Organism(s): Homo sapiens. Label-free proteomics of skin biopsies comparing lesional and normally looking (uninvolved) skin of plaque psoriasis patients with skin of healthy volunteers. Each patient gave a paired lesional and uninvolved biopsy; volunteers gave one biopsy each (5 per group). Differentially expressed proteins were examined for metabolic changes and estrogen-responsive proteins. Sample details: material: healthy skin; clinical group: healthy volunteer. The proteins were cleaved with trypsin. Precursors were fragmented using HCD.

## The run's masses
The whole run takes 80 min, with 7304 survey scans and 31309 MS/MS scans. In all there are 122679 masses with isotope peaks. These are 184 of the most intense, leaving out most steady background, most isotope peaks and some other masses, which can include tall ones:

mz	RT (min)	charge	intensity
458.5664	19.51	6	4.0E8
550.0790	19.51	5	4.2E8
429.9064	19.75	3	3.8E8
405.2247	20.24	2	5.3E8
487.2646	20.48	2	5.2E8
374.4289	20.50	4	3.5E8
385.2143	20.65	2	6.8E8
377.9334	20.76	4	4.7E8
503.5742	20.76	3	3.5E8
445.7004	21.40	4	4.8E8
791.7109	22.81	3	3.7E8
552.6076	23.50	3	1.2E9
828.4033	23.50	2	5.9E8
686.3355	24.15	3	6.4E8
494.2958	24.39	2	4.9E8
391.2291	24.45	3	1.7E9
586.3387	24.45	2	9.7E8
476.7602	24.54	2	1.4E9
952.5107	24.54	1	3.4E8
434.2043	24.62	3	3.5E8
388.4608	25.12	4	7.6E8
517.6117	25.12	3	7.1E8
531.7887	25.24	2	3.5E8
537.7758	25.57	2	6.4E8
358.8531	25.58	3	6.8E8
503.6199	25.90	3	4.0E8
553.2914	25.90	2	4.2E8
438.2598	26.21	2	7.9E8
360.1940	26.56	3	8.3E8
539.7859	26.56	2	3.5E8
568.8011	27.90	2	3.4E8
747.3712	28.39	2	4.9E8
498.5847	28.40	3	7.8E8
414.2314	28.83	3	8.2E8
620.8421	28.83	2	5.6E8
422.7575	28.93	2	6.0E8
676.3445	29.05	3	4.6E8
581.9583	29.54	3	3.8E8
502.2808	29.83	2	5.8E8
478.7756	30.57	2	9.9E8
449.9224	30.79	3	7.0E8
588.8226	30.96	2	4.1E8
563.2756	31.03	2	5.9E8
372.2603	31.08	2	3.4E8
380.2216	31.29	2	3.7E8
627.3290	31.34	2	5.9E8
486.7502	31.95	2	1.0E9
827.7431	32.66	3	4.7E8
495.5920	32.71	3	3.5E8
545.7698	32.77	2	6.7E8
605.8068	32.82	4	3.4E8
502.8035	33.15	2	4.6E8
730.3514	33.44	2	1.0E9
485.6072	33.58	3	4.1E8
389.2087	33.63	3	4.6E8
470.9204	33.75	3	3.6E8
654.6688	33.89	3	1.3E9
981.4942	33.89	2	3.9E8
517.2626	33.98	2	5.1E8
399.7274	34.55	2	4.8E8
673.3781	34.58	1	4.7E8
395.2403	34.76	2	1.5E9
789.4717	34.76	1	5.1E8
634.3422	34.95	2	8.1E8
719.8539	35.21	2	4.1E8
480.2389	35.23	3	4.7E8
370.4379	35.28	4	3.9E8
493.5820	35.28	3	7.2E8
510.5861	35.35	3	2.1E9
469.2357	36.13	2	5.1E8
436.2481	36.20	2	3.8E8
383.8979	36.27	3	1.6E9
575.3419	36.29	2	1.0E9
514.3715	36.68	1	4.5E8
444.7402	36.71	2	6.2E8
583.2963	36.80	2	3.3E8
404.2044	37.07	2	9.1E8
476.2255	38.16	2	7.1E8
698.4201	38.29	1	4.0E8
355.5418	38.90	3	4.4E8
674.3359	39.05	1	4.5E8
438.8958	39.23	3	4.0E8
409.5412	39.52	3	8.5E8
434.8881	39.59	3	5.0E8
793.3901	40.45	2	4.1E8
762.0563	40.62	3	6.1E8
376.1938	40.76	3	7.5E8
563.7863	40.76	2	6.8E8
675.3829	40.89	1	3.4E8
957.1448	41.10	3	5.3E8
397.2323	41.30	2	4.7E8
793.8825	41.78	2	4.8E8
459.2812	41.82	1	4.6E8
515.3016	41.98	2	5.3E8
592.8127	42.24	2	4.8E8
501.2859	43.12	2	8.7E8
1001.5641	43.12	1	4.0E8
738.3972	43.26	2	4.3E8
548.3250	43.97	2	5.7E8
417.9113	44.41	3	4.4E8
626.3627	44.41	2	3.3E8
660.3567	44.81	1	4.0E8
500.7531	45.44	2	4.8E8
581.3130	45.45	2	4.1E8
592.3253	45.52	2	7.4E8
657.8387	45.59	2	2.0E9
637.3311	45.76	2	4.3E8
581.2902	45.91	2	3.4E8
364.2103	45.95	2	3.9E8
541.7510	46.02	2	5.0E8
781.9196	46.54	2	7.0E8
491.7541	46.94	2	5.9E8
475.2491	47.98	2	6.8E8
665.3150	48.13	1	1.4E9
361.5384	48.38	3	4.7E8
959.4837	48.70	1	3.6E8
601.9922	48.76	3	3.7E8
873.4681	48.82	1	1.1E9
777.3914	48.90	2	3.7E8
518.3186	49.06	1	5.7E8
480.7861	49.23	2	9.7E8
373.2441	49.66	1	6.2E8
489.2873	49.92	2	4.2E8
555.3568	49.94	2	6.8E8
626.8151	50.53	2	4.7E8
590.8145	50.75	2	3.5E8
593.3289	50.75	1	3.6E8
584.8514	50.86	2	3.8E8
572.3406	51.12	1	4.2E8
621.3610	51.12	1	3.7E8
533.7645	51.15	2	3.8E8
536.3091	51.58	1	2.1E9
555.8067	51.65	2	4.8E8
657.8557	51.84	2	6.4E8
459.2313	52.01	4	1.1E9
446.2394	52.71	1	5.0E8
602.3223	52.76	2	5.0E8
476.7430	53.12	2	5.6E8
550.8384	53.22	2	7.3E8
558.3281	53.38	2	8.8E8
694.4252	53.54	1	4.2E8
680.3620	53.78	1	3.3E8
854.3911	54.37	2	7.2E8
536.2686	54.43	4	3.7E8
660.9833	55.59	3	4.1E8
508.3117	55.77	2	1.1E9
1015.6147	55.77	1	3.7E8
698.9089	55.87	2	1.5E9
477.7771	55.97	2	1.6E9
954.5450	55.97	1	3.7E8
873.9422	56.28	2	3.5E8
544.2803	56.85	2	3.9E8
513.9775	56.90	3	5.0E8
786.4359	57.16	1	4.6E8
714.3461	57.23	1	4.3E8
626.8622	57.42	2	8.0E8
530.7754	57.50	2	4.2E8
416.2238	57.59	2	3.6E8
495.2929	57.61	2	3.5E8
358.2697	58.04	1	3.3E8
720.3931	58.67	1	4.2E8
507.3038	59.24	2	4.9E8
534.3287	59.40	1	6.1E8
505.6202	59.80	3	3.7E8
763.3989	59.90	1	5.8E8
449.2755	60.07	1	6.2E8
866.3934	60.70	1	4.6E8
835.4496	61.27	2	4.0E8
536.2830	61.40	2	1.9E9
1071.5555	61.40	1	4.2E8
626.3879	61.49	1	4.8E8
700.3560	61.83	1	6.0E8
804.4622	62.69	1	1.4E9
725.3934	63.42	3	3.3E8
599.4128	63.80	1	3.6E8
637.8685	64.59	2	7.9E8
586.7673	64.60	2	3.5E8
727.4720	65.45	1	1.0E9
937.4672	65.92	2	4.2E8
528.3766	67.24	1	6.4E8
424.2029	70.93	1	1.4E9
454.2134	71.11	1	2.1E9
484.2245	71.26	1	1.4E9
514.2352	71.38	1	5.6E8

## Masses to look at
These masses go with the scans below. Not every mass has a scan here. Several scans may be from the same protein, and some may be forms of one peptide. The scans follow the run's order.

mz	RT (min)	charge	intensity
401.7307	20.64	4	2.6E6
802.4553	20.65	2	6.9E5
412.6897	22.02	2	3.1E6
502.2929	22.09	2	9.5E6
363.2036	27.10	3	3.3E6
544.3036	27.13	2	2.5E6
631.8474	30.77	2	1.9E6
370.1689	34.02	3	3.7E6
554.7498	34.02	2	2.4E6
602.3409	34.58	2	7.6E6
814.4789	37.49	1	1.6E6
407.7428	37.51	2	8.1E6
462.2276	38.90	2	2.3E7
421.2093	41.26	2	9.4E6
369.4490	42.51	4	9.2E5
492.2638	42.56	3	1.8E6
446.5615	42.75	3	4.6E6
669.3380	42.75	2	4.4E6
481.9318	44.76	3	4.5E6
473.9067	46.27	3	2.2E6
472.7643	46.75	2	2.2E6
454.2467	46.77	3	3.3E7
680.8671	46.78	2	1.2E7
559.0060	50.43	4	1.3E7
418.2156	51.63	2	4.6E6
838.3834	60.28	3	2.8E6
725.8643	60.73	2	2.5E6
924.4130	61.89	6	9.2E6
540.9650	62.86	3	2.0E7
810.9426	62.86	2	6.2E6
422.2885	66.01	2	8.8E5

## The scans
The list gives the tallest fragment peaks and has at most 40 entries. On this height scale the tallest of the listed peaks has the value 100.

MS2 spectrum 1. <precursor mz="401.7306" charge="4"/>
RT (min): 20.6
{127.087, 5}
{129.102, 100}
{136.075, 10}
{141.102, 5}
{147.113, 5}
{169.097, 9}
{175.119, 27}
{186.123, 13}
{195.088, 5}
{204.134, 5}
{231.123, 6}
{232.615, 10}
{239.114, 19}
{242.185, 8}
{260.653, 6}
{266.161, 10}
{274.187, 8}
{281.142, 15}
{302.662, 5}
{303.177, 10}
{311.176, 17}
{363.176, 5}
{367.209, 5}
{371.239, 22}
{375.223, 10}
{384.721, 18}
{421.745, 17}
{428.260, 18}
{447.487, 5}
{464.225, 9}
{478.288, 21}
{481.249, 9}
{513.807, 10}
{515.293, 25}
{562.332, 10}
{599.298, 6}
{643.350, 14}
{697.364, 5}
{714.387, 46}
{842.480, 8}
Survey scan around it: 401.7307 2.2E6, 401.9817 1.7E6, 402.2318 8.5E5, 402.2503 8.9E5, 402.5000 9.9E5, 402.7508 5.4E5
Rank 1: THKNPALKAQSGPVR, secure
Source protein: Adenylyl cyclase-associated protein 1 (CAP1, Q01518)
Fragment assignments:
175.119 y1
274.187 y2
371.239 y3
186.123 y3++
428.260 y4
515.293 y5
643.350 y6
714.387 y7
842.480 y8
421.745 y8++
478.288 y9++
513.807 y10++
562.332 y11++
375.223 y11+++
239.114 b2
367.209 b3
481.249 b4
697.364 y7-NH3
464.225 b4-NH3
232.615 b4-NH3++
281.142 b5-NH3++
141.102 internal PA-CO
169.097 internal PA
242.185 internal LK
266.161 internal HK

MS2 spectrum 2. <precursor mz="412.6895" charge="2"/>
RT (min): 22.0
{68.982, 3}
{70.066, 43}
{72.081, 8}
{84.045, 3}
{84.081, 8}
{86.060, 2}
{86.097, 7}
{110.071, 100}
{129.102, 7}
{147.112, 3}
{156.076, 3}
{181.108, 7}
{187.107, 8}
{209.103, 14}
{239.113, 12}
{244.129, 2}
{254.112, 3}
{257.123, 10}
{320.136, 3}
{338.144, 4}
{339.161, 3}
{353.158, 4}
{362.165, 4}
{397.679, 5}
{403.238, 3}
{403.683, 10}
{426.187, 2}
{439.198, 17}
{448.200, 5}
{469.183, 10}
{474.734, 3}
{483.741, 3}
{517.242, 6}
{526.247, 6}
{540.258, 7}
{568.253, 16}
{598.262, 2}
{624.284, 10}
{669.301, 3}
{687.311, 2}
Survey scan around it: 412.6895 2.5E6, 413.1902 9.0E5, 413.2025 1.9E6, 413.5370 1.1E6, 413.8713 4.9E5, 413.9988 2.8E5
Rank 1: HAEMVHT, secure
Source protein: Adenylyl cyclase-associated protein 1 (CAP1, Q01518)
Fragment assignments:
257.123 y2
687.311 y6
209.103 b2
338.144 b3
469.183 b4
568.253 b5
353.158 b6++
239.113 y2-H2O
598.262 y5-H2O
669.301 y6-H2O
320.136 b3-H2O
181.108 a2
540.258 a5
403.683 precursor-H2O++
72.081 immonium V
84.045 immonium E-H2O
110.071 immonium H

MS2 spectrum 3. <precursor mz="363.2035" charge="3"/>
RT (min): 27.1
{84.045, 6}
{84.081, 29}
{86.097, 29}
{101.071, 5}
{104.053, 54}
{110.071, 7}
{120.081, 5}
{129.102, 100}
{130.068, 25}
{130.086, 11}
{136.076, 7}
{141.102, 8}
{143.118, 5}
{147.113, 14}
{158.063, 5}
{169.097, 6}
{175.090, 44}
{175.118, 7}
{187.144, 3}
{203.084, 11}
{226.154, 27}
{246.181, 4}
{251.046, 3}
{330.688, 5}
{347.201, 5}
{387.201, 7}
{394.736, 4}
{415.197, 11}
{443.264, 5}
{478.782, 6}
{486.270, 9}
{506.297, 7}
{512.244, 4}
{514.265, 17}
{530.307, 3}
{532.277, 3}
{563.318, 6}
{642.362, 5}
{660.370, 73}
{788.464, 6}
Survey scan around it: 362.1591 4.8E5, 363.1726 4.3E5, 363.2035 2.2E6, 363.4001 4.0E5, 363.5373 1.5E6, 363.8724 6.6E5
Rank 1: MAPKPGPYVK, secure
Source protein: Adenylyl cyclase-associated protein 1 (CAP1, Q01518)
Fragment assignments:
147.113 y1
246.181 y2
506.297 y4
563.318 y5
660.370 y6
330.688 y6++
788.464 y7
394.736 y7++
443.264 y8++
478.782 y9++
203.084 b2
129.102 y1-H2O
130.086 y1-NH3
175.090 a2
141.102 internal AP-CO
169.097 internal AP
226.154 internal PK
415.197 internal PGPY
514.265 internal PGPYV
84.081 immonium K-NH3
104.053 immonium M
136.076 immonium Y

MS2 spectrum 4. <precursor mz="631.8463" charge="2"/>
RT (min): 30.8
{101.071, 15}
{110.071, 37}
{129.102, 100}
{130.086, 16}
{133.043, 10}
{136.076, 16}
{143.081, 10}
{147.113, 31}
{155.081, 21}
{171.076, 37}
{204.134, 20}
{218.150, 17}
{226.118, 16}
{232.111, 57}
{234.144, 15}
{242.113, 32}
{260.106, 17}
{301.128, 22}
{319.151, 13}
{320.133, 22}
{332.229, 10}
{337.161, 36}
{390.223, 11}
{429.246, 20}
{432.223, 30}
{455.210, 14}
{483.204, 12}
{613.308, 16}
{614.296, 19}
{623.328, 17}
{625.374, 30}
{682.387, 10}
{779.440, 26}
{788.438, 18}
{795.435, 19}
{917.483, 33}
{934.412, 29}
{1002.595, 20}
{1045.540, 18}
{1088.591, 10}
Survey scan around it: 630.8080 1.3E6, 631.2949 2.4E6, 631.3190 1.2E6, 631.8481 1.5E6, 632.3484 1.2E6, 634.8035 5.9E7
Rank 1: C[+57.0215]VNTTLQIKGK via the M+1 peak, uncertain
Source protein: Adenylyl cyclase-associated protein 1 (CAP1, Q01518), if the peptide is right
Fragment assignments:
147.113 y1
204.134 y2
332.229 y3
1002.595 y9
260.106 b2
129.102 y1-H2O
130.086 y1-NH3
133.043 a1
232.111 a2
101.071 immonium Q

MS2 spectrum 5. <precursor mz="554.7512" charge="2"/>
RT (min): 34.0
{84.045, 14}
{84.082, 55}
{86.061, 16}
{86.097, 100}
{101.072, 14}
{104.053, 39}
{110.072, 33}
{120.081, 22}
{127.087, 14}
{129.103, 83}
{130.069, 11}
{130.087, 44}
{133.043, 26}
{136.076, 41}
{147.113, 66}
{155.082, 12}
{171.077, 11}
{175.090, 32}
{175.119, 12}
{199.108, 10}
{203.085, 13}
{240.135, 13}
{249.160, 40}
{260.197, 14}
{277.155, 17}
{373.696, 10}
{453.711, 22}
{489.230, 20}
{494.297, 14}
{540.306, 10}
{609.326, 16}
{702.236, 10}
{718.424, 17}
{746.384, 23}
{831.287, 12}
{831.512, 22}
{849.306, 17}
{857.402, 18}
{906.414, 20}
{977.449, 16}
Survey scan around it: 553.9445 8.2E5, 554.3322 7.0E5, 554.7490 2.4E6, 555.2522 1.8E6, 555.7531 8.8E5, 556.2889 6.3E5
Rank 1: MAC[+57.0215]HDSFLK, secure
Source protein: Protein S100-A11 (S100A11, P31949)
Fragment assignments:
147.113 y1
260.197 y2
494.297 y4
609.326 y5
746.384 y6
373.696 y6++
906.414 y7
453.711 y7++
977.449 y8
489.230 y8++
203.085 b2
702.236 b6
849.306 b7
129.103 y1-H2O
130.087 y1-NH3
831.287 b7-H2O
175.090 a2
84.082 immonium K-NH3
86.097 immonium L/I
104.053 immonium M
110.072 immonium H
120.081 immonium F
133.043 immonium C(cam)

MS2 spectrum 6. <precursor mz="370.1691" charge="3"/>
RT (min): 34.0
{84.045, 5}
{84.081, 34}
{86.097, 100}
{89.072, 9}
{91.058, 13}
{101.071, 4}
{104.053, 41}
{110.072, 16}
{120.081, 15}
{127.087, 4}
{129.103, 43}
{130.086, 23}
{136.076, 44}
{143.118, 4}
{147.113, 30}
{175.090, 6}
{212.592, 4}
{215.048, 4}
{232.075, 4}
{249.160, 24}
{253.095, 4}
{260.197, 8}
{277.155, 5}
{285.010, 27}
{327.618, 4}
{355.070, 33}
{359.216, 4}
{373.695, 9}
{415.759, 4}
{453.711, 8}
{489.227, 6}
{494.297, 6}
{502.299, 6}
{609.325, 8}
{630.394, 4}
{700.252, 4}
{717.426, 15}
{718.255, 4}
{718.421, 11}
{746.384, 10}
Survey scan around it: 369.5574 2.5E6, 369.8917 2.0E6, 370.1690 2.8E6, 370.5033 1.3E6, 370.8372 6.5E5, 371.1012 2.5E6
The same neutral mass as scan 5, at another charge and at about the same time. Shared peaks include scan 5's y1, y2, y4, y5, y6, y6++, y7++ and y8++.
Rank 1: MAC[+57.0215]HDSFLK, secure
Source protein: Protein S100-A11 (S100A11, P31949)
Fragment assignments:
147.113 y1
260.197 y2
494.297 y4
609.325 y5
746.384 y6
373.695 y6++
453.711 y7++
489.227 y8++
129.103 y1-H2O
130.086 y1-NH3
175.090 a2
232.075 internal AC[+57.0215]
253.095 internal HD
84.081 immonium K-NH3
86.097 immonium L/I
104.053 immonium M
110.072 immonium H
120.081 immonium F

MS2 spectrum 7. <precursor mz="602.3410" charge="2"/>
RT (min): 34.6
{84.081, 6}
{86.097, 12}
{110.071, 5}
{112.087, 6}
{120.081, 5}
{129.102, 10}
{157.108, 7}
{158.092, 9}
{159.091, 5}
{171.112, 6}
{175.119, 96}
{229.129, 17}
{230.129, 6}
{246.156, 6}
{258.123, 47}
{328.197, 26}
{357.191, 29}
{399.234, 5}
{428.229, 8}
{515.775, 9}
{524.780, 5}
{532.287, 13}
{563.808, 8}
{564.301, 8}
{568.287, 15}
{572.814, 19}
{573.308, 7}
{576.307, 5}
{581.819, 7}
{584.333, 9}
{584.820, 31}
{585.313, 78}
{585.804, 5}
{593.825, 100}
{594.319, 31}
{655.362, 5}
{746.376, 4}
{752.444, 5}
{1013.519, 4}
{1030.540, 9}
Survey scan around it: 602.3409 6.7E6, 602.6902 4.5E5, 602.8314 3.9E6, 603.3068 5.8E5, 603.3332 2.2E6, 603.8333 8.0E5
Rank 1: no peptide assigned

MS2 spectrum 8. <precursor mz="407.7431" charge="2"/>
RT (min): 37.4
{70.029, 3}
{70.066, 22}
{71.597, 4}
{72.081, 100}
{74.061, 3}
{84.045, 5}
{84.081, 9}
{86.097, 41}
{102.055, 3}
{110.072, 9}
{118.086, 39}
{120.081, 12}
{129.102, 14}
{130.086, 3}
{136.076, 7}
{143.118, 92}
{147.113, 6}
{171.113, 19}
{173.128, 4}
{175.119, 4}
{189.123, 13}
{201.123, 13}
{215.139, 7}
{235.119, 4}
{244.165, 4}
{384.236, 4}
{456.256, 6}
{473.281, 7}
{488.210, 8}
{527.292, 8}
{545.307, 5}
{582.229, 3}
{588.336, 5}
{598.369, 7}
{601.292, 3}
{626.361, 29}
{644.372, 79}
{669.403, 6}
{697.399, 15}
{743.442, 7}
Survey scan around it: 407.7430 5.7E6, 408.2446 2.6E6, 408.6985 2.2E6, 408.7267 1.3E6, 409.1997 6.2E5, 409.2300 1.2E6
Rank 1: AVGRLEAV, probable
Source protein: Adenylyl cyclase-associated protein 1 (CAP1, Q01518)
Fragment assignments:
118.086 y1
189.123 y2
644.372 y6
743.442 y7
171.113 b2
384.236 b4
626.361 b6
697.399 b7
143.118 a2
598.369 a6
669.403 a7
456.256 internal GRLE
72.081 immonium V
84.045 immonium E-H2O
86.097 immonium L/I
102.055 immonium E

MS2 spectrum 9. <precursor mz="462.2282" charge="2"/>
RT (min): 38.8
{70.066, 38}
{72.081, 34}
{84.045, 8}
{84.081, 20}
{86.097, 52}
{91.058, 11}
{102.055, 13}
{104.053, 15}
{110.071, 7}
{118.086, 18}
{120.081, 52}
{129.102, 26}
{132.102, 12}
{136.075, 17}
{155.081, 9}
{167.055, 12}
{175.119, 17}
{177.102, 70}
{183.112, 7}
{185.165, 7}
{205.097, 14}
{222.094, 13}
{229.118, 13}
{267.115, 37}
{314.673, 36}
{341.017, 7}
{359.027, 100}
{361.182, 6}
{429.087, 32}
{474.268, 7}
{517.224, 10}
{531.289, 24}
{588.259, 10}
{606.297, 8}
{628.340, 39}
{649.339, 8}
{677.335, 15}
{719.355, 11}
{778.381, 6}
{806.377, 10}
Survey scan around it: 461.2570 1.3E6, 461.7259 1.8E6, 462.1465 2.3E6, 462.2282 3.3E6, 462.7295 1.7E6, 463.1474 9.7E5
Rank 1: no peptide assigned

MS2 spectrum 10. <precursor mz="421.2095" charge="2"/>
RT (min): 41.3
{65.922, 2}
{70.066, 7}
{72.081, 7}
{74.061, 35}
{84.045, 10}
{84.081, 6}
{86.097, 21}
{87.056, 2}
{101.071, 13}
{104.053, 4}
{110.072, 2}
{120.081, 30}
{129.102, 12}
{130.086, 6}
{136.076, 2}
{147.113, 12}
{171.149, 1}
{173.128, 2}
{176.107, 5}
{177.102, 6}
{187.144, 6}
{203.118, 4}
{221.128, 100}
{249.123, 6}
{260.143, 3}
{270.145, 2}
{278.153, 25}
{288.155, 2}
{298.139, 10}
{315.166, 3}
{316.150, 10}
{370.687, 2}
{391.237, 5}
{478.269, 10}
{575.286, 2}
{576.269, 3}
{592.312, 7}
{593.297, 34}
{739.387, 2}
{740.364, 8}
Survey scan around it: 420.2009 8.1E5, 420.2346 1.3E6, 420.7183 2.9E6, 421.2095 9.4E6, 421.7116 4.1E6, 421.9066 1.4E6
Rank 1: TFDPFSK, probable
Source protein: Nidogen-2 (NID2, Q14112)
Fragment assignments:
147.113 y1
478.269 y4
593.297 y5
740.364 y6
370.687 y6++
249.123 b2
129.102 y1-H2O
130.086 y1-NH3
575.286 y5-H2O
576.269 y5-NH3
74.061 a1
221.128 a2
70.066 immonium P
84.081 immonium K-NH3
120.081 immonium F

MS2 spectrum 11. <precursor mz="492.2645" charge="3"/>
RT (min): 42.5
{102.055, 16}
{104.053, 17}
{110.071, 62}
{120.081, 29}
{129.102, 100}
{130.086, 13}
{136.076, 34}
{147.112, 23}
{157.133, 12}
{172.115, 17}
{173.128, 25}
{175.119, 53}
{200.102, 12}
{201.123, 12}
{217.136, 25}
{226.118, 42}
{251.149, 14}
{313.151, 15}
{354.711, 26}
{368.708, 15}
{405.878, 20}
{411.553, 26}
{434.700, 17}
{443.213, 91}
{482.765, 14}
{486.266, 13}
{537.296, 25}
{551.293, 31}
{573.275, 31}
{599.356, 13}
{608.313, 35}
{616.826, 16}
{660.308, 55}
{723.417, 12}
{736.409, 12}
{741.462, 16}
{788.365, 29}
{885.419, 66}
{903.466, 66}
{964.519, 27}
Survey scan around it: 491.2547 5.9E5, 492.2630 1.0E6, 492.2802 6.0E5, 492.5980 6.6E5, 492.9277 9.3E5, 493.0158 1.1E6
Rank 1: SLRELHLDHNQI, secure
Source protein: Fibromodulin (FMOD, Q06828)
Fragment assignments:
201.123 b2
486.266 b4
599.356 b5
736.409 b6
368.708 b6++
964.519 b8
482.765 b8++
551.293 b9++
608.313 b10++
173.128 a2
102.055 immonium E
110.071 immonium H

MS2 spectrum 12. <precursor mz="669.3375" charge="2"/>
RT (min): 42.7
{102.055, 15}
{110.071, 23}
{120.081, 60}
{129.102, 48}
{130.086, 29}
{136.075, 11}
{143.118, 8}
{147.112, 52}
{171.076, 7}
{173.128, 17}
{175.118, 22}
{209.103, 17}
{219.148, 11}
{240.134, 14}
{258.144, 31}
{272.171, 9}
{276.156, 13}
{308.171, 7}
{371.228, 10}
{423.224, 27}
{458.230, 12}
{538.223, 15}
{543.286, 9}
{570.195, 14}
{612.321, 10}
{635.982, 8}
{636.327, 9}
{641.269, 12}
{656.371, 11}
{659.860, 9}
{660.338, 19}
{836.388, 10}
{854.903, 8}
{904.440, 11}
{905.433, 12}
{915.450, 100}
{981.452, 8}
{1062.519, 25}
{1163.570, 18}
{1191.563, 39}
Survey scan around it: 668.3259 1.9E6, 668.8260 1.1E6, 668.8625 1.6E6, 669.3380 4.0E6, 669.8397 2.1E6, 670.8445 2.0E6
Rank 1: SIRGELSGDFEK, secure
Source protein: Annexin A6 (ANXA6, P08133)
Fragment assignments:
147.112 y1
276.156 y2
423.224 y3
981.452 y9
543.286 b5
656.371 b6
915.450 b9
458.230 b9++
1062.519 b10
1191.563 b11
129.102 y1-H2O
130.086 y1-NH3
258.144 y2-H2O
173.128 a2
1163.570 a11
660.338 precursor-H2O++
102.055 immonium E
120.081 immonium F

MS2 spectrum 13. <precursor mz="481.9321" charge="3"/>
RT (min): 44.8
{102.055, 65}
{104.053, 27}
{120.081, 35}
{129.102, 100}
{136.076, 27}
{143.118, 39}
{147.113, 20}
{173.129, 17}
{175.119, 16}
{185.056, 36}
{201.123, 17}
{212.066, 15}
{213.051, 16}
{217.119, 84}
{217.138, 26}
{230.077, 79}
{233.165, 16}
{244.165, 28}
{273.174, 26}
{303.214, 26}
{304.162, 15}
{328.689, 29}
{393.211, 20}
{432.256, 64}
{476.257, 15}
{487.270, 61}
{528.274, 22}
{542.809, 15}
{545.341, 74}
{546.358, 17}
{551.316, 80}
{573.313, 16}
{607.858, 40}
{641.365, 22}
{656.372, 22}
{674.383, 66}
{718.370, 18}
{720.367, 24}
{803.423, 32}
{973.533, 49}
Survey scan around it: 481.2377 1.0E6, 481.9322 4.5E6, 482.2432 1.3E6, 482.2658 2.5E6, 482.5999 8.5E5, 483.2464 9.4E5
Rank 1: DNLKGLEELERK, secure
Source protein: Serpin B12 (SERPINB12, Q96P63)
Fragment assignments:
147.113 y1
303.214 y2
432.256 y3
545.341 y4
273.174 y4++
674.383 y5
803.423 y6
973.533 y8
487.270 y8++
551.316 y9++
607.858 y10++
230.077 b2
528.274 b5
641.365 b6
129.102 y1-H2O
656.372 y5-H2O
328.689 y5-H2O++
393.211 y6-H2O++
212.066 b2-H2O
213.051 b2-NH3
476.257 precursor-NH3+++
102.055 immonium E

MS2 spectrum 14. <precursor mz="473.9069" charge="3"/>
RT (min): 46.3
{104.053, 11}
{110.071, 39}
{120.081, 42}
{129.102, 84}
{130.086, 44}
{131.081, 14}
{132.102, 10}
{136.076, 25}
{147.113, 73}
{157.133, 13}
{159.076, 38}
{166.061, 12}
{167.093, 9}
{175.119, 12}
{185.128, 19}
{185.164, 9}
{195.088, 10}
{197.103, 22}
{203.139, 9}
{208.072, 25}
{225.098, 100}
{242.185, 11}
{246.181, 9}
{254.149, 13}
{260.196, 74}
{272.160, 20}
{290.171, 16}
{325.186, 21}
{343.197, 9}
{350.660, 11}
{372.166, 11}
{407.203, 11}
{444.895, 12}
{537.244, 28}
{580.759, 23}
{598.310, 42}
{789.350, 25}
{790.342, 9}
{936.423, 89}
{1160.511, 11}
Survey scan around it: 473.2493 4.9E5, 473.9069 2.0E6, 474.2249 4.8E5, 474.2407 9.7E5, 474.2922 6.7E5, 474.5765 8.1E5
Rank 1: SHFGRDLMTDLK, secure
Source protein: Annexin A6 (ANXA6, P08133)
Fragment assignments:
147.113 y1
260.196 y2
598.310 y10++
444.895 y11+++
225.098 b2
372.166 b3
350.660 b6++
407.203 b7++
1160.511 b10
580.759 b10++
129.102 y1-H2O
130.086 y1-NH3
242.185 y2-H2O
197.103 a2
104.053 immonium M
110.071 immonium H
120.081 immonium F

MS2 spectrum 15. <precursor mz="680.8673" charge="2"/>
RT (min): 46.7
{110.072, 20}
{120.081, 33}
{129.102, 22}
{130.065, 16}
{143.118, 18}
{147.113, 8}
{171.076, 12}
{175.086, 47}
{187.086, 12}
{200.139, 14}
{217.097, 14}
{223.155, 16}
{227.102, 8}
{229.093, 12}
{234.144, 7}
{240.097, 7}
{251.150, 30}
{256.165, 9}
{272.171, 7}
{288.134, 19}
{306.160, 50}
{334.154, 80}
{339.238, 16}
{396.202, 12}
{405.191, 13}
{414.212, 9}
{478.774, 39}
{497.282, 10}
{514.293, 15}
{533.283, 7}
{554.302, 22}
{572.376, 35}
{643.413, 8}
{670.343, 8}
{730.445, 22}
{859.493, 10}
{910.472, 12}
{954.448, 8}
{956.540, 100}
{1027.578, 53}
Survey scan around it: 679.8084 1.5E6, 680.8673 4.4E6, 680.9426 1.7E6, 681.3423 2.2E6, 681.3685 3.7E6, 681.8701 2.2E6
Rank 1: FWAPESAPLKSK, secure
Source protein: Cofilin-1 (CFL1, P23528) (or a close relative)
Fragment assignments:
147.113 y1
234.144 y2
572.376 y5
643.413 y6
730.445 y7
859.493 y8
956.540 y9
478.774 y9++
1027.578 y10
514.293 y10++
334.154 b2
405.191 b3
129.102 y1-H2O
306.160 a2
227.102 internal PE
339.238 internal PLK
120.081 immonium F

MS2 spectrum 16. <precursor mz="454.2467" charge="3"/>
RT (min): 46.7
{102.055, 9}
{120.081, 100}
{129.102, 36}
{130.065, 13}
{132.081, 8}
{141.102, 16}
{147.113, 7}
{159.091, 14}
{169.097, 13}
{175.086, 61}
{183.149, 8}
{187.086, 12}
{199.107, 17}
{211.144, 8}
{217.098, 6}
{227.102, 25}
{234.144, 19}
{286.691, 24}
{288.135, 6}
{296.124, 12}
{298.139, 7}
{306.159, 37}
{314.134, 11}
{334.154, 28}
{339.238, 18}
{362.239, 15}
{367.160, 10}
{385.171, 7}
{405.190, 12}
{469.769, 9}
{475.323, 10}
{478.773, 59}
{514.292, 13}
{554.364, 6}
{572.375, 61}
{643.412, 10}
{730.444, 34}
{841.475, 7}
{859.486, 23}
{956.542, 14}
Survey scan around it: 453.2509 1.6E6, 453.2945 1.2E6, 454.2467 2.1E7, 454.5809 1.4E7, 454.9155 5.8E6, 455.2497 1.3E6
The same neutral mass as scan 15, at another charge and at about the same time. Shared peaks include scan 15's y2, y5, y6, y7, y8, y9, y9++ and y10++.
Rank 1: FWAPESAPLKSK, secure
Source protein: Cofilin-1 (CFL1, P23528) (or a close relative)
Fragment assignments:
147.113 y1
234.144 y2
362.239 y3
475.323 y4
572.375 y5
286.691 y5++
643.412 y6
730.444 y7
859.486 y8
956.542 y9
478.773 y9++
514.292 y10++
334.154 b2
405.190 b3
129.102 y1-H2O
554.364 y5-H2O
841.475 y8-H2O
469.769 y9-H2O++
306.159 a2
141.102 internal AP-CO
169.097 internal AP
183.149 internal PL-CO
199.107 internal PE-CO
211.144 internal PL
227.102 internal PE
296.124 internal PES-H2O
298.139 internal APE
314.134 internal PES
339.238 internal PLK
385.171 internal APES
102.055 immonium E
120.081 immonium F
159.091 immonium W

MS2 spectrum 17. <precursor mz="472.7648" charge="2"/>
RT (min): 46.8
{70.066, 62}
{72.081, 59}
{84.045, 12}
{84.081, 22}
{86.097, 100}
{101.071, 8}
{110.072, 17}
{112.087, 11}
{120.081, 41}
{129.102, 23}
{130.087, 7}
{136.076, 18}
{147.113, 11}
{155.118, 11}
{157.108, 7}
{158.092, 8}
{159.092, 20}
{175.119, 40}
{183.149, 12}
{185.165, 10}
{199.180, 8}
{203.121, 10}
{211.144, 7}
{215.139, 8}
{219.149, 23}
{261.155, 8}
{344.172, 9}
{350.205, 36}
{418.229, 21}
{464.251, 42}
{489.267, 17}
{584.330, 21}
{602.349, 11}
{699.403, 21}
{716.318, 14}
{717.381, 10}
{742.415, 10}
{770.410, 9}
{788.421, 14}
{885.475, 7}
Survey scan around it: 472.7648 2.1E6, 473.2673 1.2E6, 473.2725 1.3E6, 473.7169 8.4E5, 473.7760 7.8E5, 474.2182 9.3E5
Rank 1: RAWVAWR, secure
Source protein: Lysozyme C (LYZ, P61626)
Fragment assignments:
175.119 y1
717.381 y5
788.421 y6
584.330 b5
770.410 b6
157.108 y1-H2O
158.092 y1-NH3
344.172 y2-NH3
742.415 a6
464.251 precursor-NH3++
72.081 immonium V
112.087 immonium R-NH3
159.092 immonium W

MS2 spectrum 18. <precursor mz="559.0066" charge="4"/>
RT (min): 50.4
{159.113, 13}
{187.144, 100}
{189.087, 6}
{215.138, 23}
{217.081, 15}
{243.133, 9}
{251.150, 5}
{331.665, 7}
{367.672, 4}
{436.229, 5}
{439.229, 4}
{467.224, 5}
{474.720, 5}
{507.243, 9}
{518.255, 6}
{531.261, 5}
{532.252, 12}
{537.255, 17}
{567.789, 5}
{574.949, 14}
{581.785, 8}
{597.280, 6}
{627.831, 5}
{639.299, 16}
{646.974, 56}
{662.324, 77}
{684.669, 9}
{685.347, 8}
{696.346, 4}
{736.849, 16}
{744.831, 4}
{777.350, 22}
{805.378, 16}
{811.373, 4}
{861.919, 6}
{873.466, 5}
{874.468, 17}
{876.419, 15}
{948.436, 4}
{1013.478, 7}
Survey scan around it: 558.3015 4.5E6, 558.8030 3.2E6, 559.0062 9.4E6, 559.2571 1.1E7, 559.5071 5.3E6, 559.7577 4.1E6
Rank 1: no confident match

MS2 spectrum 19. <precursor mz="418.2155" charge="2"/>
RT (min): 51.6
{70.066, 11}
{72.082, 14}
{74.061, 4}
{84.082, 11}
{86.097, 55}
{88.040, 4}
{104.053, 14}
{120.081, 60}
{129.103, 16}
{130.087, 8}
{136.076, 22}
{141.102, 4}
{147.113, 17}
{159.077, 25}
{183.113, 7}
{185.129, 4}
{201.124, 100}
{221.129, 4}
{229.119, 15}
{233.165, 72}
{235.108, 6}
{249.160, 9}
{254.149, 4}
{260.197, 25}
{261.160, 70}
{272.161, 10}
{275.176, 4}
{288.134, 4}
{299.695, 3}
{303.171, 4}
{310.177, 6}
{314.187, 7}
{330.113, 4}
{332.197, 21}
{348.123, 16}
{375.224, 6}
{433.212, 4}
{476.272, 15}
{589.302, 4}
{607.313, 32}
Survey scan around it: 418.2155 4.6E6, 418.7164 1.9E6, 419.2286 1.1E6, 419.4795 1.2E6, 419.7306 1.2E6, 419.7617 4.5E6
Rank 1: DLMTDLK, secure
Source protein: Annexin A6 (ANXA6, P08133)
Fragment assignments:
147.113 y1
260.197 y2
375.224 y3
476.272 y4
607.313 y5
229.119 b2
129.103 y1-H2O
130.087 y1-NH3
589.302 y5-H2O
88.040 a1
201.124 a2
330.113 internal MTD-H2O
348.123 internal MTD
74.061 immonium T
84.082 immonium K-NH3
86.097 immonium L/I
104.053 immonium M

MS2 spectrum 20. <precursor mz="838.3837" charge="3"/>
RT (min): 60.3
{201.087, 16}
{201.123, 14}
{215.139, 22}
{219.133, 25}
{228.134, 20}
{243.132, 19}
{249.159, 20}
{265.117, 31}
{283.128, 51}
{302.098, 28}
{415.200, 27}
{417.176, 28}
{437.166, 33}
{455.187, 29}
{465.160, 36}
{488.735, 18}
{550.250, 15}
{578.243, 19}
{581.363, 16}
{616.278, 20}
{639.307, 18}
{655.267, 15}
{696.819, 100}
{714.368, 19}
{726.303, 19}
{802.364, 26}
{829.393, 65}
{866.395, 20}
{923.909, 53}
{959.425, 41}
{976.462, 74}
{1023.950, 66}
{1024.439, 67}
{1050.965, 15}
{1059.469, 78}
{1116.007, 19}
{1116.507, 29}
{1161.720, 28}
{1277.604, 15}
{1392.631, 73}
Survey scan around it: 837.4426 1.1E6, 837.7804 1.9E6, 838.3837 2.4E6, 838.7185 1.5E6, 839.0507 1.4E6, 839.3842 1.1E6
Rank 1: YRGSIHDFPGFDPNQDAEALYT, secure
Source protein: Annexin A6 (ANXA6, P08133)
Fragment assignments:
283.128 y2
714.368 b6
829.393 b7
415.200 b7++
976.462 b8
488.735 b8++
1277.604 b11
639.307 b11++
1392.631 b12
696.819 b12++
802.364 b14++
866.395 b15++
923.909 b16++
959.425 b17++
1023.950 b18++
1059.469 b19++
1116.007 b20++
265.117 y2-H2O
201.087 internal AE
201.123 internal SI
417.176 internal DFPG
455.187 internal DPNQ
655.267 internal PNQDAE
1116.507 b20++ isotope

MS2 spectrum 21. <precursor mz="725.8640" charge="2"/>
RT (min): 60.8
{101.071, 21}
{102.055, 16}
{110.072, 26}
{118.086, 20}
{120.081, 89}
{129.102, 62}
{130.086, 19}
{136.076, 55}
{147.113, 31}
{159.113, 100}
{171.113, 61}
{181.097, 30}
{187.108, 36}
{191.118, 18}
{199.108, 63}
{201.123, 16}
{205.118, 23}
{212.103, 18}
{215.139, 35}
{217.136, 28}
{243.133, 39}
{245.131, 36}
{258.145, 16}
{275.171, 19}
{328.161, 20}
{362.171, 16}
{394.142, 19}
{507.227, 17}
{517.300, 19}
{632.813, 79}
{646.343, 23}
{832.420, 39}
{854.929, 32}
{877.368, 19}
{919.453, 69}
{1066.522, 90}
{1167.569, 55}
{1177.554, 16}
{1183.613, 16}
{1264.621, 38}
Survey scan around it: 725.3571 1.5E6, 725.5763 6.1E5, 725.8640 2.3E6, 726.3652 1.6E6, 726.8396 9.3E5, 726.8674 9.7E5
Rank 1: SVPTFSWEEIQK, secure
Source protein: Acyl-CoA 6-desaturase (FADS2, O95864)
Fragment assignments:
147.113 y1
275.171 y2
517.300 y4
646.343 y5
832.420 y6
919.453 y7
1066.522 y8
1167.569 y9
1264.621 y10
632.813 y10++
187.108 b2
129.102 y1-H2O
130.086 y1-NH3
258.145 y2-NH3
159.113 a2
171.113 internal PT-CO
181.097 internal PT-H2O
199.108 internal PT
215.139 internal EI-CO
243.133 internal EI
101.071 immonium Q
102.055 immonium E
120.081 immonium F

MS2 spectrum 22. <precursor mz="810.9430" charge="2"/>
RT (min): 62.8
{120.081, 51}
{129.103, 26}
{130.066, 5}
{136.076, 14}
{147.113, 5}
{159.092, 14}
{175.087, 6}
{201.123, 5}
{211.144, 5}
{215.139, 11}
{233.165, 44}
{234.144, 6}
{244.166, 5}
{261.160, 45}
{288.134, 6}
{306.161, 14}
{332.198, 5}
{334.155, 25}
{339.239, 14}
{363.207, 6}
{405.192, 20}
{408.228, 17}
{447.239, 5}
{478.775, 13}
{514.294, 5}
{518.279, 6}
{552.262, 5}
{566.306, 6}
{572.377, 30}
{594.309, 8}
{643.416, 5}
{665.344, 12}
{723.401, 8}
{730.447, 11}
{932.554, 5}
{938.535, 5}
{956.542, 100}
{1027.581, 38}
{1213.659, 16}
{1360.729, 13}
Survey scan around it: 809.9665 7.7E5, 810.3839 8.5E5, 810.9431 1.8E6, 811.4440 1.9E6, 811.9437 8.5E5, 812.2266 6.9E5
Compared with scan 15, the neutral mass is about 260.15 Da heavier. Shared peaks include that scan's y2, y5, y6, y7, y9, y9++, y10 and y10++. Moved by the same mass: that scan's b2 to 594.309 (b4 here), b3 to 665.344 (b5 here).
Rank 1: FIFWAPESAPLKSK, secure
Source protein: Cofilin-1 (CFL1, P23528) (or a close relative)
Fragment assignments:
147.113 y1
234.144 y2
572.377 y5
643.416 y6
730.447 y7
956.542 y9
478.775 y9++
1027.581 y10
514.294 y10++
1213.659 y11
1360.729 y12
261.160 b2
408.228 b3
594.309 b4
665.344 b5
129.103 y1-H2O
938.535 y9-H2O
233.165 a2
211.144 internal PL
306.161 internal FW-CO
334.155 internal FW
339.239 internal PLK
405.192 internal FWA
447.239 internal IFW
518.279 internal IFWA
120.081 immonium F
159.092 immonium W

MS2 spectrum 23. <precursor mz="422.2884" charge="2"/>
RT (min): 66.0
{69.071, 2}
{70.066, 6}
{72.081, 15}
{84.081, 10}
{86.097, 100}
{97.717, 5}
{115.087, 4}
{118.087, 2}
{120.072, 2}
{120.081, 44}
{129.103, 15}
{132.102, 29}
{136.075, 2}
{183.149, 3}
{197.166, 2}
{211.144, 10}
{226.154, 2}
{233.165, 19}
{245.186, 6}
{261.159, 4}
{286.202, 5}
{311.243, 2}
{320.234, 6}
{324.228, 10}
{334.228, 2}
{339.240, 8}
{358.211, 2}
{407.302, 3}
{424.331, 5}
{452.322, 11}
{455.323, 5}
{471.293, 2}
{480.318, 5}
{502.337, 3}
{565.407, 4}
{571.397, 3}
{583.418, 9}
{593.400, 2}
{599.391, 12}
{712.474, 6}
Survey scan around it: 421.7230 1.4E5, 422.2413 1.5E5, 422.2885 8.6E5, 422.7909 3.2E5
Rank 1: FLKPLLI, probable
Source protein: Acyl-CoA 6-desaturase (FADS2, O95864) (or a close relative)
Fragment assignments:
132.102 y1
245.186 y2
455.323 y4
583.418 y5
261.159 b2
599.391 b5
712.474 b6
233.165 a2
571.397 a5
183.149 internal PL-CO
211.144 internal PL
226.154 internal KP
324.228 internal PLL
339.240 internal LKP
452.322 internal LKPL
70.066 immonium P
84.081 immonium K-NH3
86.097 immonium L/I
120.081 immonium F

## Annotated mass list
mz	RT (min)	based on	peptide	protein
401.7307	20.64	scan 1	THKNPALKAQSGPVR	CAP1
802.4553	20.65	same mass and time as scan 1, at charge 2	THKNPALKAQSGPVR	CAP1
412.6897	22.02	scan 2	HAEMVHT	CAP1
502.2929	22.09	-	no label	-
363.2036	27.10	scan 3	MAPKPGPYVK	CAP1
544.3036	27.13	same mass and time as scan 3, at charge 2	MAPKPGPYVK	CAP1
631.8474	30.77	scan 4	C[+57.0215]VNTTLQIKGK via the M+1 peak (uncertain)	CAP1, if the peptide is right
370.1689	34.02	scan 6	MAC[+57.0215]HDSFLK	S100A11
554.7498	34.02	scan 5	MAC[+57.0215]HDSFLK	S100A11
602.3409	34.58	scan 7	no label	-
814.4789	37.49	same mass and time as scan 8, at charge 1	AVGRLEAV	CAP1
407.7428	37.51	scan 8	AVGRLEAV	CAP1
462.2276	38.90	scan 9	no label	-
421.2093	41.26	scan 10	TFDPFSK	NID2
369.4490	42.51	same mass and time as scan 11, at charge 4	SLRELHLDHNQI	FMOD
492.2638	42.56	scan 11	SLRELHLDHNQI	FMOD
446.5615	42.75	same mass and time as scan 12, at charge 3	SIRGELSGDFEK	ANXA6
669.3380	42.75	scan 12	SIRGELSGDFEK	ANXA6
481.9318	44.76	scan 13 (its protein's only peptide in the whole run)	DNLKGLEELERK	SERPINB12 (rests on one peptide)
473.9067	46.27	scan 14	SHFGRDLMTDLK	ANXA6
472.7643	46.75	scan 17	RAWVAWR	LYZ
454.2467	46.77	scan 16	FWAPESAPLKSK	CFL1 (or a close relative)
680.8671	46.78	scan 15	FWAPESAPLKSK	CFL1 (or a close relative)
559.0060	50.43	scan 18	no label	-
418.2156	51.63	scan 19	DLMTDLK	ANXA6
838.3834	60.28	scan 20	YRGSIHDFPGFDPNQDAEALYT	ANXA6
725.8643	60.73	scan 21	SVPTFSWEEIQK	FADS2
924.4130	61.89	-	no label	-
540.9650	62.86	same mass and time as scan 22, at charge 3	FIFWAPESAPLKSK	CFL1 (or a close relative)
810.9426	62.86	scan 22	FIFWAPESAPLKSK	CFL1 (or a close relative)
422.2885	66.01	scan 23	FLKPLLI	FADS2 (or a close relative)

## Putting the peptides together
- Scans 1, 2, 3 and 8: 4 peptides of Adenylyl cyclase-associated protein 1 (CAP1, Q01518). These scans cover residues 14-21, 72-78, 146-155 and 280-294 of its 475 residues. Scan 4 may belong here too.
- Scans 12, 14, 19 and 20: 4 peptides of Annexin A6 (ANXA6, P08133). These scans cover residues 10-31, 229-240 and 407-418 of its 673 residues.
- Scans 15, 16 and 22: 2 peptides of Cofilin-1 (CFL1, P23528). These scans cover residues 101-114 of its 166 residues. Each could also come from a close relative.
- Scans 21 and 23: 2 peptides of Acyl-CoA 6-desaturase (FADS2, O95864). These scans cover residues 17-28 and 85-91 of its 444 residues. 1 of the peptides could also come from a close relative.